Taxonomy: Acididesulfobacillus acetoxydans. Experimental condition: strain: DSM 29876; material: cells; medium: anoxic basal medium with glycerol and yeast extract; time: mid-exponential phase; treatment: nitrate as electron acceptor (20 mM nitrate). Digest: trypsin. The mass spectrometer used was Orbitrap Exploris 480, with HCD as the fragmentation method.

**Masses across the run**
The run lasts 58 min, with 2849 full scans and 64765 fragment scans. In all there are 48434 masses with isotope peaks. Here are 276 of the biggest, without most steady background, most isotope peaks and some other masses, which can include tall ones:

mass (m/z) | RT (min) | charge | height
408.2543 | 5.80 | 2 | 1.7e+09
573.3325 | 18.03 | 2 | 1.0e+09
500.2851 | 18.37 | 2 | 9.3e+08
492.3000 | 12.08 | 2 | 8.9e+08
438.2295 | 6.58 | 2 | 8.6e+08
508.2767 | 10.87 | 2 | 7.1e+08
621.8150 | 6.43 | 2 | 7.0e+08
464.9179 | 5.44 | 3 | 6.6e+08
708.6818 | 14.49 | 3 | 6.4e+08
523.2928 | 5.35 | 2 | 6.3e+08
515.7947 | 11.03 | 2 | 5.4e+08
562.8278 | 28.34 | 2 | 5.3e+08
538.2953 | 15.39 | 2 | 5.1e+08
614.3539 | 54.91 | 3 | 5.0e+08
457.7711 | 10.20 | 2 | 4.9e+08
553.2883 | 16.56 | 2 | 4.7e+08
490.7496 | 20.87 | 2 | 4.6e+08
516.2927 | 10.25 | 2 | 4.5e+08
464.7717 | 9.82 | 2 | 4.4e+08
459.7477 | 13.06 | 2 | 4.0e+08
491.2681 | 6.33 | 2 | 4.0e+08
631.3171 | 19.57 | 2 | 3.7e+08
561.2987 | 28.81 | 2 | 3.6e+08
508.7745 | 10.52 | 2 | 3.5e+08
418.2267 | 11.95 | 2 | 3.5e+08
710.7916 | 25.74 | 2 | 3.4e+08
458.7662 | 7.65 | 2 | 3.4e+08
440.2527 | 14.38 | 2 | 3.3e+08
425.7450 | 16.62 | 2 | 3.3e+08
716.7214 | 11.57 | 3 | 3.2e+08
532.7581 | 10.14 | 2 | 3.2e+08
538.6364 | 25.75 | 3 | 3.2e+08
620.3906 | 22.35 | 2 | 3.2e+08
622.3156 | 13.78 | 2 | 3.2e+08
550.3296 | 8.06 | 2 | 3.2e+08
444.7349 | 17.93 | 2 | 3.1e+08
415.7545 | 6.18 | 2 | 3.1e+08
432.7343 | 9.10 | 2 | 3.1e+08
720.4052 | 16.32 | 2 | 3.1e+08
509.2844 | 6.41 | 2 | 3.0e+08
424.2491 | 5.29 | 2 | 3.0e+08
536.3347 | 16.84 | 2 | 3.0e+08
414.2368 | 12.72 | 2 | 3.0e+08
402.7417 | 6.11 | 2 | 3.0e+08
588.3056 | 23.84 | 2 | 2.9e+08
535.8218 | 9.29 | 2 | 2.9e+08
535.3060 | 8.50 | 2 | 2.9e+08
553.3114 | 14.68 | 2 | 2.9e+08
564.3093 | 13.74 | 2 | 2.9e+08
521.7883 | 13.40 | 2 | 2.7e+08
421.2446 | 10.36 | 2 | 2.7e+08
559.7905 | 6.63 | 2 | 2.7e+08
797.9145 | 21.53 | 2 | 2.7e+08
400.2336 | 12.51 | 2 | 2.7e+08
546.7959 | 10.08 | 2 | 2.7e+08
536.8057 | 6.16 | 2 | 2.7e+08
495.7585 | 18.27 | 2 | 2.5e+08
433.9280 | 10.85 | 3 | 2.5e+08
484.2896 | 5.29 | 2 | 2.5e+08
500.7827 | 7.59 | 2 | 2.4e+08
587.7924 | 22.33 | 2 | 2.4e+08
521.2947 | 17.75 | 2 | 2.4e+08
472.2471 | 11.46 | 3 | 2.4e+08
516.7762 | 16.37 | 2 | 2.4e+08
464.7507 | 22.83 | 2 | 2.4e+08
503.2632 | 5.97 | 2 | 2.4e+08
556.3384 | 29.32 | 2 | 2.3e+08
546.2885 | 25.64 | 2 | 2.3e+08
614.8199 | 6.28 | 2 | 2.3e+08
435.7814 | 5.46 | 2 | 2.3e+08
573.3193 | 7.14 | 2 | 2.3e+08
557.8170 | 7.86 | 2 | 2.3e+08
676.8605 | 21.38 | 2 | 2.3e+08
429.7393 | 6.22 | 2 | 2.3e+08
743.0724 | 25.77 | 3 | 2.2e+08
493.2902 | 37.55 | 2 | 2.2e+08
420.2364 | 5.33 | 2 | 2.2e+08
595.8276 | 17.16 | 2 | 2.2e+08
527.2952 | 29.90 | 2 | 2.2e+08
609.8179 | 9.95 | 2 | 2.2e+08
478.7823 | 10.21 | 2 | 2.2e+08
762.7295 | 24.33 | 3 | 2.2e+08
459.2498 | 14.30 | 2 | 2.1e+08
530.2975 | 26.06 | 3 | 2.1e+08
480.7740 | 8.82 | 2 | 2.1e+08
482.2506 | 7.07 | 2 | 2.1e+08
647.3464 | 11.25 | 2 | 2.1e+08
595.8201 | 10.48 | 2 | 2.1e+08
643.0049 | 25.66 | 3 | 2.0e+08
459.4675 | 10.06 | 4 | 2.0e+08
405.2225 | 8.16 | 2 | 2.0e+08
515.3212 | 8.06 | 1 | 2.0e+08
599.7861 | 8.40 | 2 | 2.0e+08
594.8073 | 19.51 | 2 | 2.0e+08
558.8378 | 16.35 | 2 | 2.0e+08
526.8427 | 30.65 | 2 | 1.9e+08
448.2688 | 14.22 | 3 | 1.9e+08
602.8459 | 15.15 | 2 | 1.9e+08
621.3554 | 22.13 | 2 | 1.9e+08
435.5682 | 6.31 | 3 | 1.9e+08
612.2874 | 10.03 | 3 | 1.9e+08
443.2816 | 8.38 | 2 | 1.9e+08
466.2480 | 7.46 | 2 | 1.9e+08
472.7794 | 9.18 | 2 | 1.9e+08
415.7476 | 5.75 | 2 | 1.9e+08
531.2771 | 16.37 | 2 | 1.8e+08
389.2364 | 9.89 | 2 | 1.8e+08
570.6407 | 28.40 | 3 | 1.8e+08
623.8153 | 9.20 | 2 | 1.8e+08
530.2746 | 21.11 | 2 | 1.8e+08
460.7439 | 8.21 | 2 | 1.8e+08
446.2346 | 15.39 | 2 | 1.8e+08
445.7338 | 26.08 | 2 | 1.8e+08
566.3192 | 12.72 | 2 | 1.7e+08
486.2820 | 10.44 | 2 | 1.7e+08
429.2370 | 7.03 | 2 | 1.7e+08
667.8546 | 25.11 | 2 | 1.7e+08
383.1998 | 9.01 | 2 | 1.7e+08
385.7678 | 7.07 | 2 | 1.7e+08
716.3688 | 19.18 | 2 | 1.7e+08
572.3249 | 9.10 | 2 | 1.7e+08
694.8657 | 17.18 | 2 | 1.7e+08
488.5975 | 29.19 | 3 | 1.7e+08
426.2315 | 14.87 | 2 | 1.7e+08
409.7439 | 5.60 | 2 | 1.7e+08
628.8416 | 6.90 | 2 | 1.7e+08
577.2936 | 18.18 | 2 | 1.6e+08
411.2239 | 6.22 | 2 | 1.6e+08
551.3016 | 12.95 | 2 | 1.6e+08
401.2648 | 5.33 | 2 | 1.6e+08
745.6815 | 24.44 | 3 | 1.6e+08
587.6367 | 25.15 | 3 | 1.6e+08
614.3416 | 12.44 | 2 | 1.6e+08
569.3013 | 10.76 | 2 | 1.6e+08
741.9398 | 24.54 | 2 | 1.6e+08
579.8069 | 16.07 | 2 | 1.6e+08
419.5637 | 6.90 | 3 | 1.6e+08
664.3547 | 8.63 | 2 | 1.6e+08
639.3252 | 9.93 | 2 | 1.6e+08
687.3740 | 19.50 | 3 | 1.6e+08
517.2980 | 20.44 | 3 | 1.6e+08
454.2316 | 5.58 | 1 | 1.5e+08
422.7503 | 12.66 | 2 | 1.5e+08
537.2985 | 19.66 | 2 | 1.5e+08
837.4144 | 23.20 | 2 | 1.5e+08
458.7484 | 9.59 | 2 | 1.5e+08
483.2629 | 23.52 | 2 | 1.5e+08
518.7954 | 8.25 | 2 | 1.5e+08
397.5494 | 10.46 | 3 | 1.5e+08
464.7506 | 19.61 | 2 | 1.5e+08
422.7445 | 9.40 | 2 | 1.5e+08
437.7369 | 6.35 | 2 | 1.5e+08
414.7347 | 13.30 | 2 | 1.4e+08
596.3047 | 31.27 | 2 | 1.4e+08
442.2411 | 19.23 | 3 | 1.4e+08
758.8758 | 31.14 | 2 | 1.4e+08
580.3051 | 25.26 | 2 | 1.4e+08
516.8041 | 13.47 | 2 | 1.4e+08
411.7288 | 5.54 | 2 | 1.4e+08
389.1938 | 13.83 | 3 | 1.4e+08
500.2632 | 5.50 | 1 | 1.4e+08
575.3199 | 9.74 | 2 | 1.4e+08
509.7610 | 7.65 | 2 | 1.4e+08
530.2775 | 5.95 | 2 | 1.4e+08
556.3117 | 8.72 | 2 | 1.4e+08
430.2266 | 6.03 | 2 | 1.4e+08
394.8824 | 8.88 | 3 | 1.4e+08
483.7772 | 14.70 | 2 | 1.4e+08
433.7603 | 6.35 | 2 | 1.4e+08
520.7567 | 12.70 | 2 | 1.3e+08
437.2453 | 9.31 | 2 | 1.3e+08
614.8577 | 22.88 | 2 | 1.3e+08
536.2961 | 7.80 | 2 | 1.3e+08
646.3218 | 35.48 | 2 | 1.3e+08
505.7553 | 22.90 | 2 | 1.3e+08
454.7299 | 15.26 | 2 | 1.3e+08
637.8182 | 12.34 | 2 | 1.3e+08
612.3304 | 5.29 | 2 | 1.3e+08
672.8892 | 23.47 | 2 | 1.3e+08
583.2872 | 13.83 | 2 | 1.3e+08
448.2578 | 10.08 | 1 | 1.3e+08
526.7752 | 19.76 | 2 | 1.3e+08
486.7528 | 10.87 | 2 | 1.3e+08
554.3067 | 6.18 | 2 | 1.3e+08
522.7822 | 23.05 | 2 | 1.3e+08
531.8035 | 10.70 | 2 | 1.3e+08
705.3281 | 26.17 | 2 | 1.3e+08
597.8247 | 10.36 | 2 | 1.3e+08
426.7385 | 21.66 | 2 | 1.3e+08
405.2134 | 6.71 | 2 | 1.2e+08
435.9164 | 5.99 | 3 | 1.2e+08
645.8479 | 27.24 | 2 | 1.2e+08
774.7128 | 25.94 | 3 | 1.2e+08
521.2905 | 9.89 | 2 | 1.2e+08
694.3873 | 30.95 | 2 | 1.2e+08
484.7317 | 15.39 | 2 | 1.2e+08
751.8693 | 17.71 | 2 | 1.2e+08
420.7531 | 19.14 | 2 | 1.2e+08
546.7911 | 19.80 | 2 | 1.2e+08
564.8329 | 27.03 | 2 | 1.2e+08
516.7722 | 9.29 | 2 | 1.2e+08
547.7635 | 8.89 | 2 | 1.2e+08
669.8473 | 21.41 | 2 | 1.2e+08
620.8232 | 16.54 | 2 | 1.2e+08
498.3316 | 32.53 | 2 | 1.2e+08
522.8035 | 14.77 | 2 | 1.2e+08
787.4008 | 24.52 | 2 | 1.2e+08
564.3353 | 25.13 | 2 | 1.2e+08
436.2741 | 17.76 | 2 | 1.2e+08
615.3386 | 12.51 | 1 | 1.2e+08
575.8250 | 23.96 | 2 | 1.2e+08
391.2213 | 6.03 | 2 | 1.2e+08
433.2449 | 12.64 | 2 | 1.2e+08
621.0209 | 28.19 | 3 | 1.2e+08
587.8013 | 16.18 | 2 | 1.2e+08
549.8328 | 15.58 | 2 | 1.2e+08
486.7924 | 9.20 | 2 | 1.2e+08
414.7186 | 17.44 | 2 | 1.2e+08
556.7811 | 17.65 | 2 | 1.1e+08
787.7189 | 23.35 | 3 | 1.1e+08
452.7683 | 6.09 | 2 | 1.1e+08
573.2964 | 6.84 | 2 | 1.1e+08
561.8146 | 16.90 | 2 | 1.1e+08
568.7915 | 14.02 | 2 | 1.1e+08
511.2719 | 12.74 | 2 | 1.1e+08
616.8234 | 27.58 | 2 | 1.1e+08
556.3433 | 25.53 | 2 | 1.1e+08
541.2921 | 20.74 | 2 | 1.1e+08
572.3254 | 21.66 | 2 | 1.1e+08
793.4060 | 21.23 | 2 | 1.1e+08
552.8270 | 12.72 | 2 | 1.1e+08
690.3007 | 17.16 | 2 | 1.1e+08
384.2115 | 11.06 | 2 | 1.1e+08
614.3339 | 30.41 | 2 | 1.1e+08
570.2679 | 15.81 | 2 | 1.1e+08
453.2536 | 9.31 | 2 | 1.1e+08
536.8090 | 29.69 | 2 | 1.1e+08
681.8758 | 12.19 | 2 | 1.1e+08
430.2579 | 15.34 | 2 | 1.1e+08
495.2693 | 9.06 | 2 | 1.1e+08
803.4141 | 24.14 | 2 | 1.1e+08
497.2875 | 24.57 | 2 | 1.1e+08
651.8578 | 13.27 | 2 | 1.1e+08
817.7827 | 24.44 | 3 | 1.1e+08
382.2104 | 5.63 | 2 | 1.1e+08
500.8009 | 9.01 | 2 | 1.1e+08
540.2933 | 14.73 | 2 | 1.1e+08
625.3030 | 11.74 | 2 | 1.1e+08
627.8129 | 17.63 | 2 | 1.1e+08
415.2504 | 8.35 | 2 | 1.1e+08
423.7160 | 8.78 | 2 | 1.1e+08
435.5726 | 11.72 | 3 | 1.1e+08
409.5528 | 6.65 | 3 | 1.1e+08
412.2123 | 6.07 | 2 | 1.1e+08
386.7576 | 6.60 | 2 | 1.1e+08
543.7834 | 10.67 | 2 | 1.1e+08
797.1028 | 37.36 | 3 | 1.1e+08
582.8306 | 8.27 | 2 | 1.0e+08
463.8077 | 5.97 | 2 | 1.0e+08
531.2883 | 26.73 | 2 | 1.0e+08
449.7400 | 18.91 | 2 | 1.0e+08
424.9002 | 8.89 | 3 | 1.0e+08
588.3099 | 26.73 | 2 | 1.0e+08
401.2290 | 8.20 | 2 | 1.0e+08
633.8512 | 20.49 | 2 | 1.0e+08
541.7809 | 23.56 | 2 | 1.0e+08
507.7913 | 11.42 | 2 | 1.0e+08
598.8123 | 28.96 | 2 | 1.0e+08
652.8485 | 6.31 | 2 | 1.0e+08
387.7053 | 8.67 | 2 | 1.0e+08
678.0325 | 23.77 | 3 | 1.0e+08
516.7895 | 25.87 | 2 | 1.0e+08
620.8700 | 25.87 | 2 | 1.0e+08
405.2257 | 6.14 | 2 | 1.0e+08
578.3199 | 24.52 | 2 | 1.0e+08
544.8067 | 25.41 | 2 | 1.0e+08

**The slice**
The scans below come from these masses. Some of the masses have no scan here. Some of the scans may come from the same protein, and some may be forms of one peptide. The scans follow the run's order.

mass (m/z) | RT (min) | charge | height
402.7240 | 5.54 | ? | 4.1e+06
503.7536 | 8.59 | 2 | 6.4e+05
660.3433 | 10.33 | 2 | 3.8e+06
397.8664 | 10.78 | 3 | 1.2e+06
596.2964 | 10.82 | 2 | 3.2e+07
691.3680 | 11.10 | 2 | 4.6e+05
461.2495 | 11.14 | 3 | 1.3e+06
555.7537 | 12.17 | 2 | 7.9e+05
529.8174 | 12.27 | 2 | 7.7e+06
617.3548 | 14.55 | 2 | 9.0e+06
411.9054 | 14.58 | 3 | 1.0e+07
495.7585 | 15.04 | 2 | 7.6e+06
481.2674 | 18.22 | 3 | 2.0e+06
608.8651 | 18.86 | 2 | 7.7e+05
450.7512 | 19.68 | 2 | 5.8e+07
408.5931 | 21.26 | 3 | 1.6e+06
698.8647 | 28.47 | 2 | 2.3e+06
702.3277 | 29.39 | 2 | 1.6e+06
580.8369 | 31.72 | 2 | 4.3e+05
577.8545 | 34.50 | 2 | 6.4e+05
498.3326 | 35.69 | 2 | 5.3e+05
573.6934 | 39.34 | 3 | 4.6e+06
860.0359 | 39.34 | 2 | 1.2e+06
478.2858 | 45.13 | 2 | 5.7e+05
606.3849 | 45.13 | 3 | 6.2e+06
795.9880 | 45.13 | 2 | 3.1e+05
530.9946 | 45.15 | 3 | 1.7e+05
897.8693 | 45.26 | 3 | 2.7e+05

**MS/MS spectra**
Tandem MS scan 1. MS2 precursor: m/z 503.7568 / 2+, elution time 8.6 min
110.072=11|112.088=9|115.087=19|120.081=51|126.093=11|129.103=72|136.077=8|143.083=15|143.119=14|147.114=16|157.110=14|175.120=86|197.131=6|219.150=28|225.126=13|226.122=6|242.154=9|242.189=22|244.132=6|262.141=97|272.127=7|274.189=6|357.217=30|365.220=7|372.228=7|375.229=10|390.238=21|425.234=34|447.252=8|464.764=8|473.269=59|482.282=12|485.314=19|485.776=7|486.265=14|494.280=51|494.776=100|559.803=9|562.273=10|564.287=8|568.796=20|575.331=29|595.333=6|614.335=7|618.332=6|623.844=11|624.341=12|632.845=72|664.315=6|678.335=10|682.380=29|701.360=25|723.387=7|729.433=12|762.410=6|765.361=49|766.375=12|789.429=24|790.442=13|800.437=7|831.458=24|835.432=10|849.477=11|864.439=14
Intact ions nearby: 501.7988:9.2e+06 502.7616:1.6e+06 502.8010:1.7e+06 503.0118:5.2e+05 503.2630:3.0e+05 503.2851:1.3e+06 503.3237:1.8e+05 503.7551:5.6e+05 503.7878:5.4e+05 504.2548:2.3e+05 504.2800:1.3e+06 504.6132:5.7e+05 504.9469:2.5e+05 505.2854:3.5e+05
Fragment assignments: 112.09 (immonium R-NH3), 115.09 (a2), 143.08 (b2), 157.11 (y1-H2O), 175.12 (y1), 242.15 (b3), 564.29 (y4), 614.34 (y5-CH4SO), 678.34 (y5), 701.36 (y6-CH4SO), 765.36 (y6), 800.44 (y7-CH4SO), 864.44 (y7)
Leading candidate: AAVSNLM[Oxidation]ER, 0.99

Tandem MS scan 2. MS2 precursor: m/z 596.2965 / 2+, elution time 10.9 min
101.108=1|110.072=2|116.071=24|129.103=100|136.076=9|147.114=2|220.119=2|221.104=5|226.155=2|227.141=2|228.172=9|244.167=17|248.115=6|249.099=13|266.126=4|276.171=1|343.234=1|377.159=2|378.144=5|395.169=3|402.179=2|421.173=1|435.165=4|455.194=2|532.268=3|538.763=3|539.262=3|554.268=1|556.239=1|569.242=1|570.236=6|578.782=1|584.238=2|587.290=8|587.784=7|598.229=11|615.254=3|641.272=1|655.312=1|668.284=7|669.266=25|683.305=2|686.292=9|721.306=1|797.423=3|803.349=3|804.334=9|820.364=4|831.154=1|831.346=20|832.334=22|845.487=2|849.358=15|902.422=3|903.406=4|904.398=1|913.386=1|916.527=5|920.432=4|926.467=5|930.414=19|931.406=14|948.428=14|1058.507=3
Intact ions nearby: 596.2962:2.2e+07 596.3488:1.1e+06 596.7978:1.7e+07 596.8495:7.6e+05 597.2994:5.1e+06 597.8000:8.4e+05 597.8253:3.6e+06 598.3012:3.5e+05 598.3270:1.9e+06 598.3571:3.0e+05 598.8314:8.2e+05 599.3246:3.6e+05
Fragment assignments: 101.11 (immonium K), 110.07 (immonium H), 116.07 (y1), 136.08 (immonium Y), 226.16 (y2-H2O), 227.14 (y2-NH3), 228.17 (internal VK), 244.17 (y2), 248.12 (b2-H2O), 249.10 (b2-NH3), 266.13 (b2), 343.23 (y3), 377.16 (b3-H2O), 378.14 (b3-NH3), 395.17 (b3), 421.17 (internal EGYA), 435.17 (b4-NH3), 455.19 (internal GYAY), 532.27 (y9++), 538.76 (b9++), 539.26 (b9++ iso1), 587.29 (precursor-H2O++), 587.78 (precursor-NH3++), 598.23 (b5-NH3), 615.25 (b5), 668.28 (b6-H2O), 669.27 (b6-NH3), 686.29 (b6), 797.42 (y7), 831.35 (b7-H2O), 832.33 (b7-NH3), 849.36 (b7), 920.43 (a8), 926.47 (y8), 930.41 (b8-H2O), 931.41 (b8-NH3), 948.43 (b8), 1058.51 (b9-H2O)
Leading candidate: QHEGYAYVKP, 0.99

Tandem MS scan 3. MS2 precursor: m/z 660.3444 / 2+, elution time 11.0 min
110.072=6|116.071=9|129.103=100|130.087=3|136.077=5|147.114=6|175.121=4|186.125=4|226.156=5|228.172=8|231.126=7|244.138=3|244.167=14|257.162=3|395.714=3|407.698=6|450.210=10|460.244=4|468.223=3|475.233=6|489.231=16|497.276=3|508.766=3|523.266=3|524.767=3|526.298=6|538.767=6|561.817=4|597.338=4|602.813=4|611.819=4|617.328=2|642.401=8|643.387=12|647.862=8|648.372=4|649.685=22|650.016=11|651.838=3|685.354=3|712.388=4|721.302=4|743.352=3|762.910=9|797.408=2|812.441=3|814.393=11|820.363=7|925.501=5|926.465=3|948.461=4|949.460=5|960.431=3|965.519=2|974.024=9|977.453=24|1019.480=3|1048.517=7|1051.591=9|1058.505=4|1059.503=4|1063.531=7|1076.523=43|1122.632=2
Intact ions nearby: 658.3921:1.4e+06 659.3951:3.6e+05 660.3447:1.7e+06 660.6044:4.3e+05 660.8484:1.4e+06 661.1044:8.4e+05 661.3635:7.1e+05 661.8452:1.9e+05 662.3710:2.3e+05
Relative to scan 2, this peptide measures about 128.10 Da heavier. The peaks in common include that scan's y1, y2 and y8. Moved by the same mass: that scan's b3 to 523.27 (b4 here), b5 to 743.35 (b6 here), b6 to 814.39 (b7 here), b7 to 977.45 (b8 here), b8 to 1076.52 (b9 here).
Fragment assignments: 110.07 (immonium H), 116.07 (y1), 136.08 (immonium Y), 226.16 (y2-H2O), 244.17 (y2), 257.16 (b2), 407.70 (b7++), 489.23 (b8++), 523.27 (b4), 538.77 (b9++), 602.81 (b10++), 651.84 (precursor-NH3++), 743.35 (b6), 814.39 (b7), 926.47 (y8), 949.46 (a8), 960.43 (b8-NH3), 977.45 (b8), 1058.51 (b9-H2O), 1059.50 (b9-NH3), 1063.53 (y9), 1076.52 (b9)
Leading candidate: KQHEGYAYVKP, 0.99
Probable second peptide in the scan: SDKHPKPPEVTETAAPLRPQPSEK, charge 4, m/z 660.60; its peaks: 147.11 (y1), 460.24 (y4), 468.22 (b4), 685.35 (y6), 1051.59 (y9), 1122.63 (y10)

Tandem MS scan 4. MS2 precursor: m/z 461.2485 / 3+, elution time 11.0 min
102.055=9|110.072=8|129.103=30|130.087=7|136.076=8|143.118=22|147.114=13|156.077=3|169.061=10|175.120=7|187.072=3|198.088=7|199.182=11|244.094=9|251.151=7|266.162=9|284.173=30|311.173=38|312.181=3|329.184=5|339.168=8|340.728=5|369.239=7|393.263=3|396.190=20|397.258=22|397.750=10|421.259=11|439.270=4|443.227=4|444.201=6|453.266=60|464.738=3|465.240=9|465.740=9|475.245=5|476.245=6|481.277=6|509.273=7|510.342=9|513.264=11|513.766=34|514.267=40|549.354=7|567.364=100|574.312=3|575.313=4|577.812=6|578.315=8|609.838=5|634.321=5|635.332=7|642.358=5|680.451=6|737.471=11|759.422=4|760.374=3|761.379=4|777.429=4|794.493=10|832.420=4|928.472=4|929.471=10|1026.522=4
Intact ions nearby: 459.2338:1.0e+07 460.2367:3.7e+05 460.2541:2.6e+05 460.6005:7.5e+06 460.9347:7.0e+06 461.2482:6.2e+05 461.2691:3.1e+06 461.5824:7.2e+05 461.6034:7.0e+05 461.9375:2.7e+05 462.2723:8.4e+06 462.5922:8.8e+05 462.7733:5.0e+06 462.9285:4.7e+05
Fragment assignments: 102.06 (immonium E), 136.08 (immonium Y), 175.12 (y1), 609.84 (y10++), 634.32 (y5), 635.33 (b5)
Leading candidate: YFRPAISDKER, 0.90

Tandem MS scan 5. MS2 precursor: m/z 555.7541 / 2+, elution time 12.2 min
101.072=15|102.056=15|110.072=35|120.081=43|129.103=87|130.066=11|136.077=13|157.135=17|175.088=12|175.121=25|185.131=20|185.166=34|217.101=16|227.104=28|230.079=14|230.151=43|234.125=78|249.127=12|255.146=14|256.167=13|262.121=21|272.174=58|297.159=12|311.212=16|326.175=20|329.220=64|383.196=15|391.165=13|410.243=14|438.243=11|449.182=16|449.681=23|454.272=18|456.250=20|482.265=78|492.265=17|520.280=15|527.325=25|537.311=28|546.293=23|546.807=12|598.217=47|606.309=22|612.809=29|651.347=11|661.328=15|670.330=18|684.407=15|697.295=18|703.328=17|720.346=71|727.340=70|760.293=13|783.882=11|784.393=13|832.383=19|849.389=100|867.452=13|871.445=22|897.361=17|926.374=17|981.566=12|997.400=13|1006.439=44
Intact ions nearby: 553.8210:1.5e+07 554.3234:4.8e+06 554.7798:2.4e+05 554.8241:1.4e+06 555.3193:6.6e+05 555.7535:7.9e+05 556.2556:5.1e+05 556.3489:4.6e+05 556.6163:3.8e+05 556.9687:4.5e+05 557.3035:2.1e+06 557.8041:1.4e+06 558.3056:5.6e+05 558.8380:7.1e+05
Fragment assignments: 102.06 (immonium E), 120.08 (immonium F), 136.08 (immonium Y), 175.12 (y1), 234.13 (a2), 255.15 (y2-NH3), 262.12 (b2), 272.17 (y2), 391.17 (b3), 449.18 (internal NNGY), 492.27 (y4), 606.31 (y5), 703.33 (y6-NH3), 720.35 (y6), 849.39 (y7)
Leading candidate: NFENNGYPR, 0.99

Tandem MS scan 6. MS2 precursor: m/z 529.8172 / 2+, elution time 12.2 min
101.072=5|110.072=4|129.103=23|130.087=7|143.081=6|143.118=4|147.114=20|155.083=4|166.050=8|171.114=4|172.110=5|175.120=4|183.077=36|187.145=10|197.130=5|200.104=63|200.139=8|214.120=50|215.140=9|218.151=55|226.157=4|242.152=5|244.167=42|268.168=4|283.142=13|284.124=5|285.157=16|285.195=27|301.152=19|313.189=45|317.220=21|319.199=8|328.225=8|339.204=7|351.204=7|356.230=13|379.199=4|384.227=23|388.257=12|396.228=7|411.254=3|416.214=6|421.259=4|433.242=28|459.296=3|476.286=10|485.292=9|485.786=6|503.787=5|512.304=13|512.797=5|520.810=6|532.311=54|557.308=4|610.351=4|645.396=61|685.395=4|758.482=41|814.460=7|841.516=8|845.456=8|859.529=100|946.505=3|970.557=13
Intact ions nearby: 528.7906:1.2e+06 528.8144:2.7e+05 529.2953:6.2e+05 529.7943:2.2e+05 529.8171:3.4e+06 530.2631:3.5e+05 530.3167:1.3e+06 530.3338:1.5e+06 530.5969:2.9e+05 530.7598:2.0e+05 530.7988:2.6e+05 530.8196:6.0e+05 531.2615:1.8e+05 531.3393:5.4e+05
Fragment assignments: 101.07 (immonium Q), 129.10 (y1-H2O), 130.09 (y1-NH3), 147.11 (y1), 172.11 (a2), 183.08 (b2-NH3), 187.15 (internal TL-CO), 197.13 (internal TL-H2O), 200.10 (b2), 200.14 (y2-H2O), 214.12 (internal VN), 215.14 (internal TL), 218.15 (y2), 283.14 (b3-H2O), 284.12 (b3-NH3), 301.15 (b3), 319.20 (y3), 328.23 (internal TLI), 396.23 (b4-H2O), 416.21 (y4-NH3), 421.26 (y8-H2O++), 433.24 (y4), 485.29 (y9-H2O++), 485.79 (y9-NH3++), 520.81 (precursor-H2O++), 532.31 (y5), 645.40 (y6), 758.48 (y7), 841.52 (y8-H2O), 859.53 (y8), 970.56 (y9-NH3)
Leading candidate: AQTLIVNTAK, 0.99

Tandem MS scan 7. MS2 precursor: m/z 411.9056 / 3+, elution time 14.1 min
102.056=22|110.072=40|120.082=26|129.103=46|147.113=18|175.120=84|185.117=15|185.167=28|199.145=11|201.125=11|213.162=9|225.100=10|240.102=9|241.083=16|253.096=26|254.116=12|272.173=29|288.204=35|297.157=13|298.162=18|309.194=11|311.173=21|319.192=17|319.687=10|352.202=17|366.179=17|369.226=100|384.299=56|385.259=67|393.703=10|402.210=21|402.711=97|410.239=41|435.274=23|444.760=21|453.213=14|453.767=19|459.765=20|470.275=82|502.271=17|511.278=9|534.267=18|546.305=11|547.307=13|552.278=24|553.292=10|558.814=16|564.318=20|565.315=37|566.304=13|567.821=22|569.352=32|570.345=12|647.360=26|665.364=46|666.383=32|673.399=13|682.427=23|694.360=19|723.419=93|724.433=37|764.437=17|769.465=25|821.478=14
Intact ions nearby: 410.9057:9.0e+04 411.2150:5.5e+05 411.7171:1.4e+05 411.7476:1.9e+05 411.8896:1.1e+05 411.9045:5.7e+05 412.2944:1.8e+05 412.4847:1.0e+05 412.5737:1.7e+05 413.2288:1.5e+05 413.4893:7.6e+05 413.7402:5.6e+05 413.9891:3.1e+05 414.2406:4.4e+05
Fragment assignments: 110.07 (immonium H), 175.12 (y1), 185.12 (y3++), 185.17 (a2), 213.16 (b2), 272.17 (y2), 352.20 (y3-NH3), 366.18 (internal LDH), 369.23 (y3), 444.76 (y8-H2O++), 453.21 (internal LDHS), 453.77 (y8++), 470.28 (y4), 502.27 (y9-H2O++), 511.28 (y9++), 534.27 (b5-H2O), 552.28 (b5), 558.81 (y10-H2O++), 567.82 (y10++), 647.36 (b6-H2O), 665.36 (b6), 682.43 (y6), 764.44 (b7), 769.47 (y7)
Leading candidate: VLDHSLVTPPR, 0.99

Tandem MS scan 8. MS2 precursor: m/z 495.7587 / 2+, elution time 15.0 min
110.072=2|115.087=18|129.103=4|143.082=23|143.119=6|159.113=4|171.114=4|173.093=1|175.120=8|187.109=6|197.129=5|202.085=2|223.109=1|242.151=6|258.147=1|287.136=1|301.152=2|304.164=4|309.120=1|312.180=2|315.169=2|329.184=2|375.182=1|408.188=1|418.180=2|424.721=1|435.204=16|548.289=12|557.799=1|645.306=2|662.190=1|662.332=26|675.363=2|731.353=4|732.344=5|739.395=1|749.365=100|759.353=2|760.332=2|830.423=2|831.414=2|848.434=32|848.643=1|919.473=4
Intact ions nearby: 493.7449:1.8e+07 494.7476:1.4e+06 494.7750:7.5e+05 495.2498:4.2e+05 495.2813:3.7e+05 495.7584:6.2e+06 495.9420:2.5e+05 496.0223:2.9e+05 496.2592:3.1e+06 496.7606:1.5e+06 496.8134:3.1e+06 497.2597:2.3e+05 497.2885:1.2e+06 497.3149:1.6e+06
Relative to scan 1, the neutral mass is about 16.00 Da lighter. Recurring here: scan 1's b2, b3 and y1. Moved by the same mass: that scan's y4 to 548.29, y5 to 662.33, y6 to 749.37, y7 to 848.43.
Fragment assignments: 115.09 (a2), 143.08 (b2), 143.12 (internal AV-CO), 159.11 (internal VS-CO), 171.11 (internal AV), 175.12 (y1), 187.11 (internal VS), 202.09 (internal SN), 242.15 (b3), 258.15 (internal AVS), 287.14 (y2-NH3), 301.15 (internal VSN), 304.16 (y2), 315.17 (internal SNL), 329.18 (b4), 375.18 (y6++), 418.18 (y3-NH3), 424.72 (y7++), 435.20 (y3), 548.29 (y4), 645.31 (y5-NH3), 662.33 (y5), 731.35 (y6-H2O), 732.34 (y6-NH3), 749.37 (y6), 830.42 (y7-H2O), 831.41 (y7-NH3), 848.43 (y7), 919.47 (y8)
Leading candidate: AAVSNLMER, 0.99

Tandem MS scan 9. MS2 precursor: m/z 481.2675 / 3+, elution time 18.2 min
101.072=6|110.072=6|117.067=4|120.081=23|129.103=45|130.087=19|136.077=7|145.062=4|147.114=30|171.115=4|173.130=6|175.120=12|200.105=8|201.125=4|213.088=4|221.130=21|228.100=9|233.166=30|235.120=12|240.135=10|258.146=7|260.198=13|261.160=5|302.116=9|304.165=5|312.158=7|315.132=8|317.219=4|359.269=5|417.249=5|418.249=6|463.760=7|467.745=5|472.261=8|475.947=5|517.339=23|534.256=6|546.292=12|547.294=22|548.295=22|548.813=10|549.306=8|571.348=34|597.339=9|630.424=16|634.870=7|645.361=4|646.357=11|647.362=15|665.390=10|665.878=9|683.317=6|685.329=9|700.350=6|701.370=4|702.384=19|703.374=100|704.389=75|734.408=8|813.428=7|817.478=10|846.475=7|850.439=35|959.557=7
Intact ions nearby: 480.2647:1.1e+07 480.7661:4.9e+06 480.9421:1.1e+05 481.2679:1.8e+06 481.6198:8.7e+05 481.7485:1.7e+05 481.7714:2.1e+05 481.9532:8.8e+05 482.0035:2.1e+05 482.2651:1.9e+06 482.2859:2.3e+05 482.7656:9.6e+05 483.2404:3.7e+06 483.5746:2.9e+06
Fragment assignments: 110.07 (immonium H), 120.08 (immonium F), 129.10 (y1-H2O), 130.09 (y1-NH3), 147.11 (y1), 221.13 (a2), 260.20 (y2), 548.81 (y9++), 597.34 (y10++), 646.36 (y5), 846.48 (y7), 959.56 (y8)
Leading candidate: TFPHLVTDRDLK, 0.99
Probable second peptide in the scan: GSLGVELER, charge 2, m/z 480.26; its peaks: 145.06 (b2), 175.12 (y1), 258.15 (b3), 304.17 (y2), 417.25 (y3), 546.29 (y4), 645.36 (y5), 702.38 (y6)

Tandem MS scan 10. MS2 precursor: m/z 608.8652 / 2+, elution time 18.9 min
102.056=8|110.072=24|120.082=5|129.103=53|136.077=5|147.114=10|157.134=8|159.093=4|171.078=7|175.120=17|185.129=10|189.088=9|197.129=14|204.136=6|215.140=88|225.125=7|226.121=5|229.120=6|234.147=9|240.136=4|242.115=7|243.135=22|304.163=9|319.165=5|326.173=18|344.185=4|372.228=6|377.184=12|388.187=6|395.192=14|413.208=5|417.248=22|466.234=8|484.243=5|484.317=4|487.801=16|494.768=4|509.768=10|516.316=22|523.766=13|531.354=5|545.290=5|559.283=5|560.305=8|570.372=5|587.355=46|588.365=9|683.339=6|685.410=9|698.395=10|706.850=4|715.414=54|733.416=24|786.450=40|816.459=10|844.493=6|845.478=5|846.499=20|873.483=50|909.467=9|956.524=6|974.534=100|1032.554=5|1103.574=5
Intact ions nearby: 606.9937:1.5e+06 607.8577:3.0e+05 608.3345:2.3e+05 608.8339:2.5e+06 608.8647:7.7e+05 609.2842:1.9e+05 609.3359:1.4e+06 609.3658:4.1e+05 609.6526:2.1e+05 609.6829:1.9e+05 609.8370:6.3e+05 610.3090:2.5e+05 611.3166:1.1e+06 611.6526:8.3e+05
Fragment assignments: 102.06 (immonium E), 129.10 (y1-H2O), 147.11 (y1), 215.14 (a2), 225.13 (b2-H2O), 234.15 (y2), 243.14 (b2), 484.32 (b4), 487.80 (y9++), 531.35 (y5), 733.42 (y7), 846.50 (y8)
Leading candidate: LEKISDIALSK, 0.99

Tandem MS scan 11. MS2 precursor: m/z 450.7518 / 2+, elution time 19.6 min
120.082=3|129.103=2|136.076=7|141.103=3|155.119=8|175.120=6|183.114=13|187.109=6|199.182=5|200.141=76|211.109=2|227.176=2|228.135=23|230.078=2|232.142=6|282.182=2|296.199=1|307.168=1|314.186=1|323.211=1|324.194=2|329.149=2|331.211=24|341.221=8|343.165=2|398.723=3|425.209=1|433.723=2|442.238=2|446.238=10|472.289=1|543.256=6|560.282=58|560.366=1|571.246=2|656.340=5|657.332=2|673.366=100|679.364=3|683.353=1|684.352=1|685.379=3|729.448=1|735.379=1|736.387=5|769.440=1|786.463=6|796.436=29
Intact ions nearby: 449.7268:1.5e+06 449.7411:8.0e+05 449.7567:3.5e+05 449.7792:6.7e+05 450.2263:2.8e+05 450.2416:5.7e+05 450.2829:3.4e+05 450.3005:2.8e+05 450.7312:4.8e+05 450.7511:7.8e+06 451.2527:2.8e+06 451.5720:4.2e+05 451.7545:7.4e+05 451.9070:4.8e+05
Fragment assignments: 175.12 (y1), 199.18 (internal LL-CO), 200.14 (a2), 211.11 (b2-NH3), 227.18 (internal LL), 228.14 (b2), 230.08 (internal ND), 232.14 (y2), 314.19 (y3-NH3), 323.21 (b3-H2O), 324.19 (b3-NH3), 329.15 (internal NDV), 331.21 (y3), 341.22 (b3), 343.17 (internal LND), 442.24 (precursor-NH3++), 446.24 (y4), 543.26 (y5-NH3), 560.28 (y5), 656.34 (y6-NH3), 673.37 (y6)
Leading candidate: NLLNDVGR, 0.99

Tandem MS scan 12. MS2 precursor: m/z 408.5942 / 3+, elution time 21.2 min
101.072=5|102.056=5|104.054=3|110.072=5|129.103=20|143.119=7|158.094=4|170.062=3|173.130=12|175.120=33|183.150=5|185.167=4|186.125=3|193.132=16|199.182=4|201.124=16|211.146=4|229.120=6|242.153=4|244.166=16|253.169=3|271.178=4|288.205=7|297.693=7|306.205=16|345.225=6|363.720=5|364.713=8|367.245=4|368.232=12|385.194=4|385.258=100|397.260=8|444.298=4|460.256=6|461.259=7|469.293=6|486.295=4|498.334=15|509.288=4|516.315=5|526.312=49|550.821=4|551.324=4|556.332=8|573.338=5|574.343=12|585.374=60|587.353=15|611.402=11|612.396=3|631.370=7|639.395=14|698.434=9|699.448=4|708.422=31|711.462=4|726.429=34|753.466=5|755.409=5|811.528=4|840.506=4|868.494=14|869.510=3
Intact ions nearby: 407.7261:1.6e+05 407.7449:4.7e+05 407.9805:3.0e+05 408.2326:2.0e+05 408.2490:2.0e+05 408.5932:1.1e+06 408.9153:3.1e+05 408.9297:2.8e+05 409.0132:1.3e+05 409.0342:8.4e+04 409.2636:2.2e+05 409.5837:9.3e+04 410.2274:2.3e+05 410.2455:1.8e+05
Fragment assignments: 101.07 (immonium Q), 158.09 (y1-NH3), 173.13 (internal LS-CO), 175.12 (y1), 183.15 (internal IP-CO), 193.13 (y3++), 201.12 (internal LS), 211.15 (internal IP), 253.17 (b2-NH3), 271.18 (y2-NH3), 288.21 (y2), 363.72 (b7++), 367.25 (y3-H2O), 368.23 (y3-NH3), 385.26 (y3), 469.29 (b4), 509.29 (b5-NH3), 526.31 (b5), 585.37 (y5), 611.40 (a6), 639.40 (b6), 698.43 (a7), 708.42 (b7-H2O), 726.43 (b7)
Leading candidate: LRAQGLSIPLR, 0.99

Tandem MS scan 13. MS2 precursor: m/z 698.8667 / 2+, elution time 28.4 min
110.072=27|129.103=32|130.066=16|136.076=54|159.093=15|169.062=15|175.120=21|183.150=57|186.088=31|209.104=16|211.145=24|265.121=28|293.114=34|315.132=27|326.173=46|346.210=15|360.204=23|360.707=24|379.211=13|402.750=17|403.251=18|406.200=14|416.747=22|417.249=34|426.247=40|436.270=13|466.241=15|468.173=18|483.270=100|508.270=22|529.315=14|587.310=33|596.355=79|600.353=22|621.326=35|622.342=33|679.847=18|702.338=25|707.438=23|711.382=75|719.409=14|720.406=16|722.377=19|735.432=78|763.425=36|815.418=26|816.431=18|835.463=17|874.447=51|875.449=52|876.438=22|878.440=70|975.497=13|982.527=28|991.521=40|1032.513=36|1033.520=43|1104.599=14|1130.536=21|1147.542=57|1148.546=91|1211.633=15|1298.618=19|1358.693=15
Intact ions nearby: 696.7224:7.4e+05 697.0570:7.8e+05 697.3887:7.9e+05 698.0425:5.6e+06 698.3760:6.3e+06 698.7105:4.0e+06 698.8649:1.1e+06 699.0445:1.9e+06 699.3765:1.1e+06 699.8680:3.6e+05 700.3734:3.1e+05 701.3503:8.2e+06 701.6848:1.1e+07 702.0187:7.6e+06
Fragment assignments: 136.08 (immonium Y), 175.12 (y1), 265.12 (a2), 293.11 (b2), 406.20 (b3), 529.32 (y5), 600.35 (y6), 878.44 (y8), 991.52 (y9), 1104.60 (y10)
Leading candidate: EYLLDYASPAVR, 0.99
Probable second peptide in the scan: KVHAWIPIDGTYDLGPGPR, charge 3, m/z 698.04; its peaks: 426.25 (y4), 436.27 (b4), 483.27 (y5), 596.36 (y6), 711.38 (y7), 735.43 (b6), 874.45 (y8), 975.50 (y9), 1032.51 (y10), 1147.54 (y11)

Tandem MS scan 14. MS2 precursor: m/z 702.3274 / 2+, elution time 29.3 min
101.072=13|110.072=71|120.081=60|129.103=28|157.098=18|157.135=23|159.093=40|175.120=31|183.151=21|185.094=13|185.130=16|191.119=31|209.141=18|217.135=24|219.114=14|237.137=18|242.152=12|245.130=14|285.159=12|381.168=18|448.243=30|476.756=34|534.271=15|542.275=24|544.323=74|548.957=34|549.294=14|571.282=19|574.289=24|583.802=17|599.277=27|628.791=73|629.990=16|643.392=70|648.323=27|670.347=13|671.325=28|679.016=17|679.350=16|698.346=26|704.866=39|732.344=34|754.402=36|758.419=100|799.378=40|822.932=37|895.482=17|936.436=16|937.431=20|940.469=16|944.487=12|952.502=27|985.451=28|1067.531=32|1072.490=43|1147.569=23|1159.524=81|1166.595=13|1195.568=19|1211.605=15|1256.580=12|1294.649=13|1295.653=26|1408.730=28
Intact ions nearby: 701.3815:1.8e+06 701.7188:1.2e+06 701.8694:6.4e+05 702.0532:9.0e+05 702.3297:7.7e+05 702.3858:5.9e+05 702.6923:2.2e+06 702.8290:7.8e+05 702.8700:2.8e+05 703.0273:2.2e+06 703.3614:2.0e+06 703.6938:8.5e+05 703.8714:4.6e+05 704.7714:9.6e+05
Fragment assignments: 101.07 (immonium Q), 120.08 (immonium F), 159.09 (immonium W), 175.12 (y1), 217.14 (a2), 245.13 (b2), 542.28 (y4), 628.79 (y10++), 671.33 (y5), 799.38 (y6), 985.45 (y7), 1072.49 (y8), 1159.52 (y9), 1256.58 (y10)
Leading candidate: FPSSWQEGFYR, 0.99
Probable second peptide in the scan: AFGWHVIEVDGHDVGALQR, charge 3, m/z 702.69; its peaks: 219.11 (b2), 544.32 (y5), 599.28 (b5), 643.39 (y6), 698.35 (b6), 758.42 (y7), 895.48 (y8), 940.47 (b8), 952.50 (y9), 1067.53 (y10), 1166.60 (y11), 1408.73 (y13)

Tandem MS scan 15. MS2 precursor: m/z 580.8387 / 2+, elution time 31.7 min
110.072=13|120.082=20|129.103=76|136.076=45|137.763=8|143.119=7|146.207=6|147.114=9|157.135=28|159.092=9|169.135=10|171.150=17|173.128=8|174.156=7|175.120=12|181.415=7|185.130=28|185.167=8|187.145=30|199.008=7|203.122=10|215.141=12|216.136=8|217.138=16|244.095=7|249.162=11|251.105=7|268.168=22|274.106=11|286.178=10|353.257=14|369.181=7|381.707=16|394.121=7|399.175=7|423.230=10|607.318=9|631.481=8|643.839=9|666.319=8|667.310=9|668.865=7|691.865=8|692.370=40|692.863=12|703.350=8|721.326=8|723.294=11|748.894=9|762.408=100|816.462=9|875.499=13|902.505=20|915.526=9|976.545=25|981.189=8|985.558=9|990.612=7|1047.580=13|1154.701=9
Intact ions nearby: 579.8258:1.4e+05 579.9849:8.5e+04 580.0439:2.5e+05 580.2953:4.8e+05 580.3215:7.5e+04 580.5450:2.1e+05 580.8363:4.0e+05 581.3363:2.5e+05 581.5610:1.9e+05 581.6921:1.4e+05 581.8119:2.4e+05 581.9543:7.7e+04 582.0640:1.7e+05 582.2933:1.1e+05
Fragment assignments: 120.08 (immonium F), 129.10 (y1-H2O), 147.11 (y1), 157.14 (a2), 185.13 (b2), 268.17 (b3-H2O), 286.18 (b3), 381.71 (y6++), 423.23 (y3), 762.41 (y6), 875.50 (y7), 976.55 (y8), 1047.58 (y9)
Leading candidate: IATIPELFEK, 0.99

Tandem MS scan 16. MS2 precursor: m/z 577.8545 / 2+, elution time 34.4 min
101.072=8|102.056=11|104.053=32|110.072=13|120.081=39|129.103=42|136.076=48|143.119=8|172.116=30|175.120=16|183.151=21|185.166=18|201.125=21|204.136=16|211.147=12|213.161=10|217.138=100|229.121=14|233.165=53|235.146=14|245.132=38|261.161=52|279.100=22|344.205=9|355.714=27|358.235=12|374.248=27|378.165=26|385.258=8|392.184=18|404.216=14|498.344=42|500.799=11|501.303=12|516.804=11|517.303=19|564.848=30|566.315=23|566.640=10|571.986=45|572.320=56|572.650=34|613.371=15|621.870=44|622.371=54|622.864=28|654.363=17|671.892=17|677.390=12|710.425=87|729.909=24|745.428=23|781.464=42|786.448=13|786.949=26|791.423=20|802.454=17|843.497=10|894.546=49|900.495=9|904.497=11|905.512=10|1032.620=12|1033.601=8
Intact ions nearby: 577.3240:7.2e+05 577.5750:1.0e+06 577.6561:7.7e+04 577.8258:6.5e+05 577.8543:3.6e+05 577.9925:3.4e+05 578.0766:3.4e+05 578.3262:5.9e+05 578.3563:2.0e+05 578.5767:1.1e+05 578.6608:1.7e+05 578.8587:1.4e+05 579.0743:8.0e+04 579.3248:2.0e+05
Fragment assignments: 120.08 (immonium F), 175.12 (y1), 233.17 (a2), 261.16 (b2), 355.71 (y6++), 374.25 (b3), 385.26 (y3), 498.34 (y4), 613.37 (y5), 710.43 (y6), 781.46 (y7), 894.55 (y8)
Leading candidate: LFLAPDIPLR, 0.99
Probable second peptide in the scan: MLVYDIISEPIKIHHLAEGK, charge 4, m/z 577.32; its peaks: 204.14 (y2), 245.13 (b2), 344.21 (b3), 404.22 (y4), 517.30 (y5), 654.36 (y6), 791.42 (y7)

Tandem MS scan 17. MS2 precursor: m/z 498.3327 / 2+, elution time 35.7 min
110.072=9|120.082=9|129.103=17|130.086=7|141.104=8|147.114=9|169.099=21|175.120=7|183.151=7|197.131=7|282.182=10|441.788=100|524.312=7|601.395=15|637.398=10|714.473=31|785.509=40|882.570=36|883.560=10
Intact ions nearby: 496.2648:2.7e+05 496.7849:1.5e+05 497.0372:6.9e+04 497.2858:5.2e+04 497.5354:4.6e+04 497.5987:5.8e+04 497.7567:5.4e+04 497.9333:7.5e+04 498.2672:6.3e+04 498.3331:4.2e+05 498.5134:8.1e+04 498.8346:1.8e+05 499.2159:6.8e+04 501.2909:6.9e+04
Fragment assignments: 129.10 (y1-H2O), 130.09 (y1-NH3), 141.10 (internal PA-CO), 147.11 (y1), 169.10 (internal PA), 183.15 (a2), 282.18 (b3), 441.79 (y8++), 524.31 (internal PALLE), 601.40 (y5), 637.40 (b6), 714.47 (y6), 785.51 (y7), 882.57 (y8)
Leading candidate: IPALLELVK, 0.99

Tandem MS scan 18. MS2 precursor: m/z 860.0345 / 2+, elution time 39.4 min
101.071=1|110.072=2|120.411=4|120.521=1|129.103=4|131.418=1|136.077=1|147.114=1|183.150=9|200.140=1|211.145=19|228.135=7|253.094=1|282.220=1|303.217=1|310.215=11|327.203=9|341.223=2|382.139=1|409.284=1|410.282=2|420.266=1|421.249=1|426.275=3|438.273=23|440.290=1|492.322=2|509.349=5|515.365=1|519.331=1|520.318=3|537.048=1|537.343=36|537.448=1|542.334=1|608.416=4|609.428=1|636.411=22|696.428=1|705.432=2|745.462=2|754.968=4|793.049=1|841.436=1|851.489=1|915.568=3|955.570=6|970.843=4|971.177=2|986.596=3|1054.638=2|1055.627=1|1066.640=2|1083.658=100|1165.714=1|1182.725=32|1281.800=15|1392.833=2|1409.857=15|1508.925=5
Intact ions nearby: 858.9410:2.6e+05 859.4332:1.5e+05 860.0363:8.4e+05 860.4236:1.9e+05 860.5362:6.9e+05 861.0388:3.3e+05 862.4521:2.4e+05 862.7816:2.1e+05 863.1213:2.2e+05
Fragment assignments: 101.07 (immonium Q), 129.10 (y1-H2O), 147.11 (y1), 183.15 (a2), 200.14 (internal VQ-CO), 211.15 (b2), 228.14 (internal VQ), 282.22 (a3), 303.22 (y2), 310.22 (b3), 327.20 (internal VQV), 341.22 (internal LVQ), 410.28 (a4), 420.27 (b4-H2O), 421.25 (b4-NH3), 426.28 (internal VQVV), 438.27 (b4), 440.29 (internal LVQV), 509.35 (a5), 515.37 (y4), 519.33 (b5-H2O), 520.32 (b5-NH3), 537.34 (b5), 542.33 (y10++), 608.42 (a6), 636.41 (b6), 696.43 (y13-H2O++), 705.43 (y13++), 745.46 (y6), 754.97 (y14++), 915.57 (y8), 986.60 (y9), 1066.64 (y10-NH3), 1083.66 (y10), 1165.71 (y11-NH3), 1182.73 (y11), 1281.80 (y12), 1392.83 (y13-NH3), 1409.86 (y13), 1508.93 (y14)
Leading candidate: PLVQVVPAGITEIVRK, 0.99

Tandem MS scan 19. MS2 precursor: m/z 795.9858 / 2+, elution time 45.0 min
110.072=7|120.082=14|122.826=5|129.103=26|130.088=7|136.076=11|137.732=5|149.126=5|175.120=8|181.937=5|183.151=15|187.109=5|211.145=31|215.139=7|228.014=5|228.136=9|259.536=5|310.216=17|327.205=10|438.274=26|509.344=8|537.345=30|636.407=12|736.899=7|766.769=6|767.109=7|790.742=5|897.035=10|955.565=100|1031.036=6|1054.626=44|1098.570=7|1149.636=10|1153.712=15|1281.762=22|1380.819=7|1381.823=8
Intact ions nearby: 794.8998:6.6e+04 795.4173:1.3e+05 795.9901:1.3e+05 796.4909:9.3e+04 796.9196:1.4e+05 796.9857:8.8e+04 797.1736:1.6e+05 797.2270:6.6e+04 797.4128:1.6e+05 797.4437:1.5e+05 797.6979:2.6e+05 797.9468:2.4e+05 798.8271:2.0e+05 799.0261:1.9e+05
Against scan 18, this peptide measures about 128.10 Da lighter. Shared peaks include that scan's b2, b3, b4, b5 and b6. Shifted by that mass: scan 18's y2 to 175.12 (y1 here), y10 to 955.57 (y9 here), y11 to 1054.63 (y10 here), y12 to 1153.71 (y11 here), y13 to 1281.76 (y12 here).
Fragment assignments: 175.12 (y1), 183.15 (a2), 211.15 (b2), 215.14 (internal IT), 228.14 (internal VQ), 310.22 (b3), 327.21 (internal VQV), 438.27 (b4), 537.35 (b5), 636.41 (b6), 955.57 (y9), 1054.63 (y10), 1153.71 (y11), 1281.76 (y12), 1380.82 (y13), 1381.82 (y13 iso1)
Leading candidate: PLVQVVPAGITEIVR, 0.90

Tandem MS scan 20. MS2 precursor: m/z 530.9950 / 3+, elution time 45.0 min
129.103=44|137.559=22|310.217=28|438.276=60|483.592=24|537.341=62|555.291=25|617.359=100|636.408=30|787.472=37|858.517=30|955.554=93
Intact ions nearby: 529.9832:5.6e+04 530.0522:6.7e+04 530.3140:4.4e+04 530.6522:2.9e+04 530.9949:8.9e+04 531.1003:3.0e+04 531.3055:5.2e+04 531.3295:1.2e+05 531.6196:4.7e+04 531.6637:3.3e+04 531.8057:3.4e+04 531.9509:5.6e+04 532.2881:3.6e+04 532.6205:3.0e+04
Same neutral mass as scan 19, in a different charge state and at about the same time. Shared peaks include scan 19's b3, b4, b5, b6 and y9.
Fragment assignments: 310.22 (b3), 438.28 (b4), 537.34 (b5), 617.36 (y5), 636.41 (b6), 787.47 (y7), 858.52 (y8), 955.55 (y9)
Leading candidate: PLVQVVPAGITEIVR, 0.99

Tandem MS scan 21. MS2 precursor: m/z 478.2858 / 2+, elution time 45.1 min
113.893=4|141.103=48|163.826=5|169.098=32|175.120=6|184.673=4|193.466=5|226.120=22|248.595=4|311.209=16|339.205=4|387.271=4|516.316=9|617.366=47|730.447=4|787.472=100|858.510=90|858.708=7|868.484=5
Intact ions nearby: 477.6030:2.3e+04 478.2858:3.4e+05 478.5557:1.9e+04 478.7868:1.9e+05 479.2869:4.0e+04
Relative to scan 20, the neutral mass is about 635.41 Da lighter. The two peak together, so the shorter may have broken off the longer in the ion source. The peaks in common include scan 20's y5, y7 and y8.
Fragment assignments: 141.10 (a2), 169.10 (b2), 175.12 (y1), 226.12 (b3), 311.21 (a4), 339.21 (b4), 387.27 (y3), 516.32 (y4), 617.37 (y5), 730.45 (y6), 787.47 (y7), 858.51 (y8)
Leading candidate: PAGITEIVR, 0.99

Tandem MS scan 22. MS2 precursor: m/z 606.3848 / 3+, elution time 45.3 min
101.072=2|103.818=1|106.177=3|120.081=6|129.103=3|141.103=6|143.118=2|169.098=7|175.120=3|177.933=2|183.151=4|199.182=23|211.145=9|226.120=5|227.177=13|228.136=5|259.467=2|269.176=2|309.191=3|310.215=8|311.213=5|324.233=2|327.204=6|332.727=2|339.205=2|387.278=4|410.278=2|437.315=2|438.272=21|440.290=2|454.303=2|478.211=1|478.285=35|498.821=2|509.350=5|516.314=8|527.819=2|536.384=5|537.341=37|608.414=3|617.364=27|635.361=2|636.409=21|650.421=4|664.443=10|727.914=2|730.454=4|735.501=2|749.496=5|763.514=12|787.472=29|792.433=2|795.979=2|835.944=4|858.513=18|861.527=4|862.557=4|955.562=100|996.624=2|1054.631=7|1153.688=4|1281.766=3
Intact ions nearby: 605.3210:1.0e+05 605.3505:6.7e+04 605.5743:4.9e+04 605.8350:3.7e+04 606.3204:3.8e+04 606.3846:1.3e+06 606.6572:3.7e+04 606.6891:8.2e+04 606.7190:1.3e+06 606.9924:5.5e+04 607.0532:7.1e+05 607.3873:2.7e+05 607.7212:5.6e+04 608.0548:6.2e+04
Relative to scan 20, this peptide measures about 226.17 Da heavier. The two peak together, so the shorter may have broken off the longer in the ion source. Recurring here: that scan's y5, y7, y8 and y9. Moved by the same mass: that scan's b3 to 536.38 (b5 here), b4 to 664.44 (b6 here), b5 to 763.51 (b7 here).
Fragment assignments: 101.07 (immonium Q), 141.10 (internal PA-CO), 169.10 (internal PA), 175.12 (y1), 183.15 (internal LP-CO), 199.18 (a2), 211.15 (internal LP), 226.12 (internal PAG), 227.18 (b2), 228.14 (internal VQ), 309.19 (y5++), 310.22 (internal PLV), 324.23 (b3), 327.20 (internal VQV), 339.21 (internal PAGI), 387.28 (y3), 437.32 (b4), 438.27 (internal PLVQ), 440.29 (internal LVQV), 478.29 (y9++), 516.31 (y4), 527.82 (y10++), 536.38 (b5), 537.34 (internal PLVQV), 617.36 (y5), 636.41 (internal PLVQVV), 664.44 (b6), 730.45 (y6), 763.51 (b7), 787.47 (y7), 795.98 (y15++), 858.51 (y8), 955.56 (y9), 1054.63 (y10), 1153.69 (y11), 1281.77 (y12)
Leading candidate: LLPLVQVVPAGITEIVR, 0.99

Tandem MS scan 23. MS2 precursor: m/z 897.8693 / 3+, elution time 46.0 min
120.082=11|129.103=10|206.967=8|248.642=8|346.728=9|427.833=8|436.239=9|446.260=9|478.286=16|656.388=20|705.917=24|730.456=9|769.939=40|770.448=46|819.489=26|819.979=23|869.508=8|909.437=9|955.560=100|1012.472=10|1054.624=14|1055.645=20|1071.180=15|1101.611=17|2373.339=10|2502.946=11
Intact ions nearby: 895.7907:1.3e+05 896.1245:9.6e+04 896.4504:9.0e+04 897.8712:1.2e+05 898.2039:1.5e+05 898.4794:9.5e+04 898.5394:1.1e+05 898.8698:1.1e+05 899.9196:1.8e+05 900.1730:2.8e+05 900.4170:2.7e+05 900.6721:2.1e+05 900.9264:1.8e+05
Compared with scan 22, this peptide measures about 874.45 Da heavier. The peaks in common include scan 22's y6, y9, y9++ and y10. Shifted by that mass: scan 22's b2 to 1101.61 (b10 here).
Fragment assignments: 436.24 (b4), 478.29 (y9++), 656.39 (b12++), 705.92 (b13++), 730.46 (y6), 769.94 (b14++), 770.45 (y7-NH3), 819.49 (b15++), 955.56 (y9), 1054.62 (y10), 1071.18 (y20++), 1101.61 (b10)
Leading candidate: ANHLDPARLLPLVQVVPAGITEIVR, 0.90

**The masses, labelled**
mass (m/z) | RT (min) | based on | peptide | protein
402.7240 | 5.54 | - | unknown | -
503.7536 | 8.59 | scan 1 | AAVSNLM[Oxidation]ER | gpsA
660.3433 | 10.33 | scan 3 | KQHEGYAYVKP | DsrE/DsrF-like family (A0A8S0W884)
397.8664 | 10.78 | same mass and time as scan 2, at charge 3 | QHEGYAYVKP | DsrE/DsrF-like family (A0A8S0W884)
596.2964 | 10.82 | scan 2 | QHEGYAYVKP | DsrE/DsrF-like family (A0A8S0W884)
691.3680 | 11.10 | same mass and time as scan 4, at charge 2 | YFRPAISDKER | Na+/solute symporter (A0A8S0XYG3)
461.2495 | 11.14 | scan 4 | YFRPAISDKER | Na+/solute symporter (A0A8S0XYG3)
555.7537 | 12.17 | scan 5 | NFENNGYPR | ABC transporter (A0A8S0Y3E8)
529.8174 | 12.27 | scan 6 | AQTLIVNTAK | gpsA
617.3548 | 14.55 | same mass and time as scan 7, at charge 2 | VLDHSLVTPPR | Peptidase M42, domain 2 (A0A8S0VXG9)
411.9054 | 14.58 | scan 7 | VLDHSLVTPPR | Peptidase M42, domain 2 (A0A8S0VXG9)
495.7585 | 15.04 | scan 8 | AAVSNLMER | gpsA
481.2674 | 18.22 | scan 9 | TFPHLVTDRDLK | 2-iminoacetate synthase (A0A8S0WLT5)
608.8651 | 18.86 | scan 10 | LEKISDIALSK | Peptidase M42, domain 2 (A0A8S0VXG9)
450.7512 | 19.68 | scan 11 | NLLNDVGR | DsrE/DsrF-like family (A0A8S0W884)
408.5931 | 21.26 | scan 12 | LRAQGLSIPLR | Alanine racemase (A0A8S0XB27)
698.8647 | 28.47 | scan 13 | EYLLDYASPAVR | 2-iminoacetate synthase (A0A8S0WLT5)
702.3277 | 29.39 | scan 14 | FPSSWQEGFYR | DsrE/DsrF-like family (A0A8S0W884)
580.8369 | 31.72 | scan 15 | IATIPELFEK | Na+/solute symporter (A0A8S0XYG3)
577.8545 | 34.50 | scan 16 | LFLAPDIPLR | ABC transporter (A0A8S0Y3E8)
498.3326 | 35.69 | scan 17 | IPALLELVK | Na+/solute symporter (A0A8S0XYG3)
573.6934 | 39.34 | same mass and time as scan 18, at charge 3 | PLVQVVPAGITEIVRK | DsrE/DsrF-like family (A0A8S0W884)
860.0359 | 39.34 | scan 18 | PLVQVVPAGITEIVRK | DsrE/DsrF-like family (A0A8S0W884)
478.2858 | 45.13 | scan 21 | PAGITEIVR | DsrE/DsrF-like family (A0A8S0W884)
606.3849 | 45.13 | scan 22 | LLPLVQVVPAGITEIVR | DsrE/DsrF-like family (A0A8S0W884)
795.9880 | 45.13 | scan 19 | PLVQVVPAGITEIVR | DsrE/DsrF-like family (A0A8S0W884)
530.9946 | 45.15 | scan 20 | PLVQVVPAGITEIVR | DsrE/DsrF-like family (A0A8S0W884)
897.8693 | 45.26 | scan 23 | ANHLDPARLLPLVQVVPAGITEIVR | DsrE/DsrF-like family (A0A8S0W884)

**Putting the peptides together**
- Scans 1, 6 and 8: 2 peptides of Glycerol-3-phosphate dehydrogenase [NAD(P)+] (gpsA, A0A8S0XC51). These scans cover residues 95-104 and 313-321 of its 343 residues.
- Scans 2, 3, 11, 14, 18, 19, 20, 21, 22 and 23: 9 peptides of DsrE/DsrF-like family (DEACI_1552, A0A8S0W884). These scans cover residues 25-32, 59-69 and 94-129 of its 129 residues.
- Scans 4, 15 and 17: 3 peptides of Na+/solute symporter (DEACI_2474, A0A8S0XYG3). These scans cover residues 102-111, 345-355 and 464-472 of its 475 residues.
- Scans 5 and 16: 2 peptides of ABC transporter (DEACI_2646, A0A8S0Y3E8). These scans cover residues 90-99 and 262-270 of its 281 residues.
- Scans 7 and 10: 2 peptides of Peptidase M42, domain 2 (DEACI_2553, A0A8S0VXG9). These scans cover residues 125-135 and 254-264 of its 343 residues.
- Scans 9 and 13: 2 peptides of 2-iminoacetate synthase (DEACI_0836, A0A8S0WLT5). These scans cover residues 328-339 and 463-474 of its 513 residues.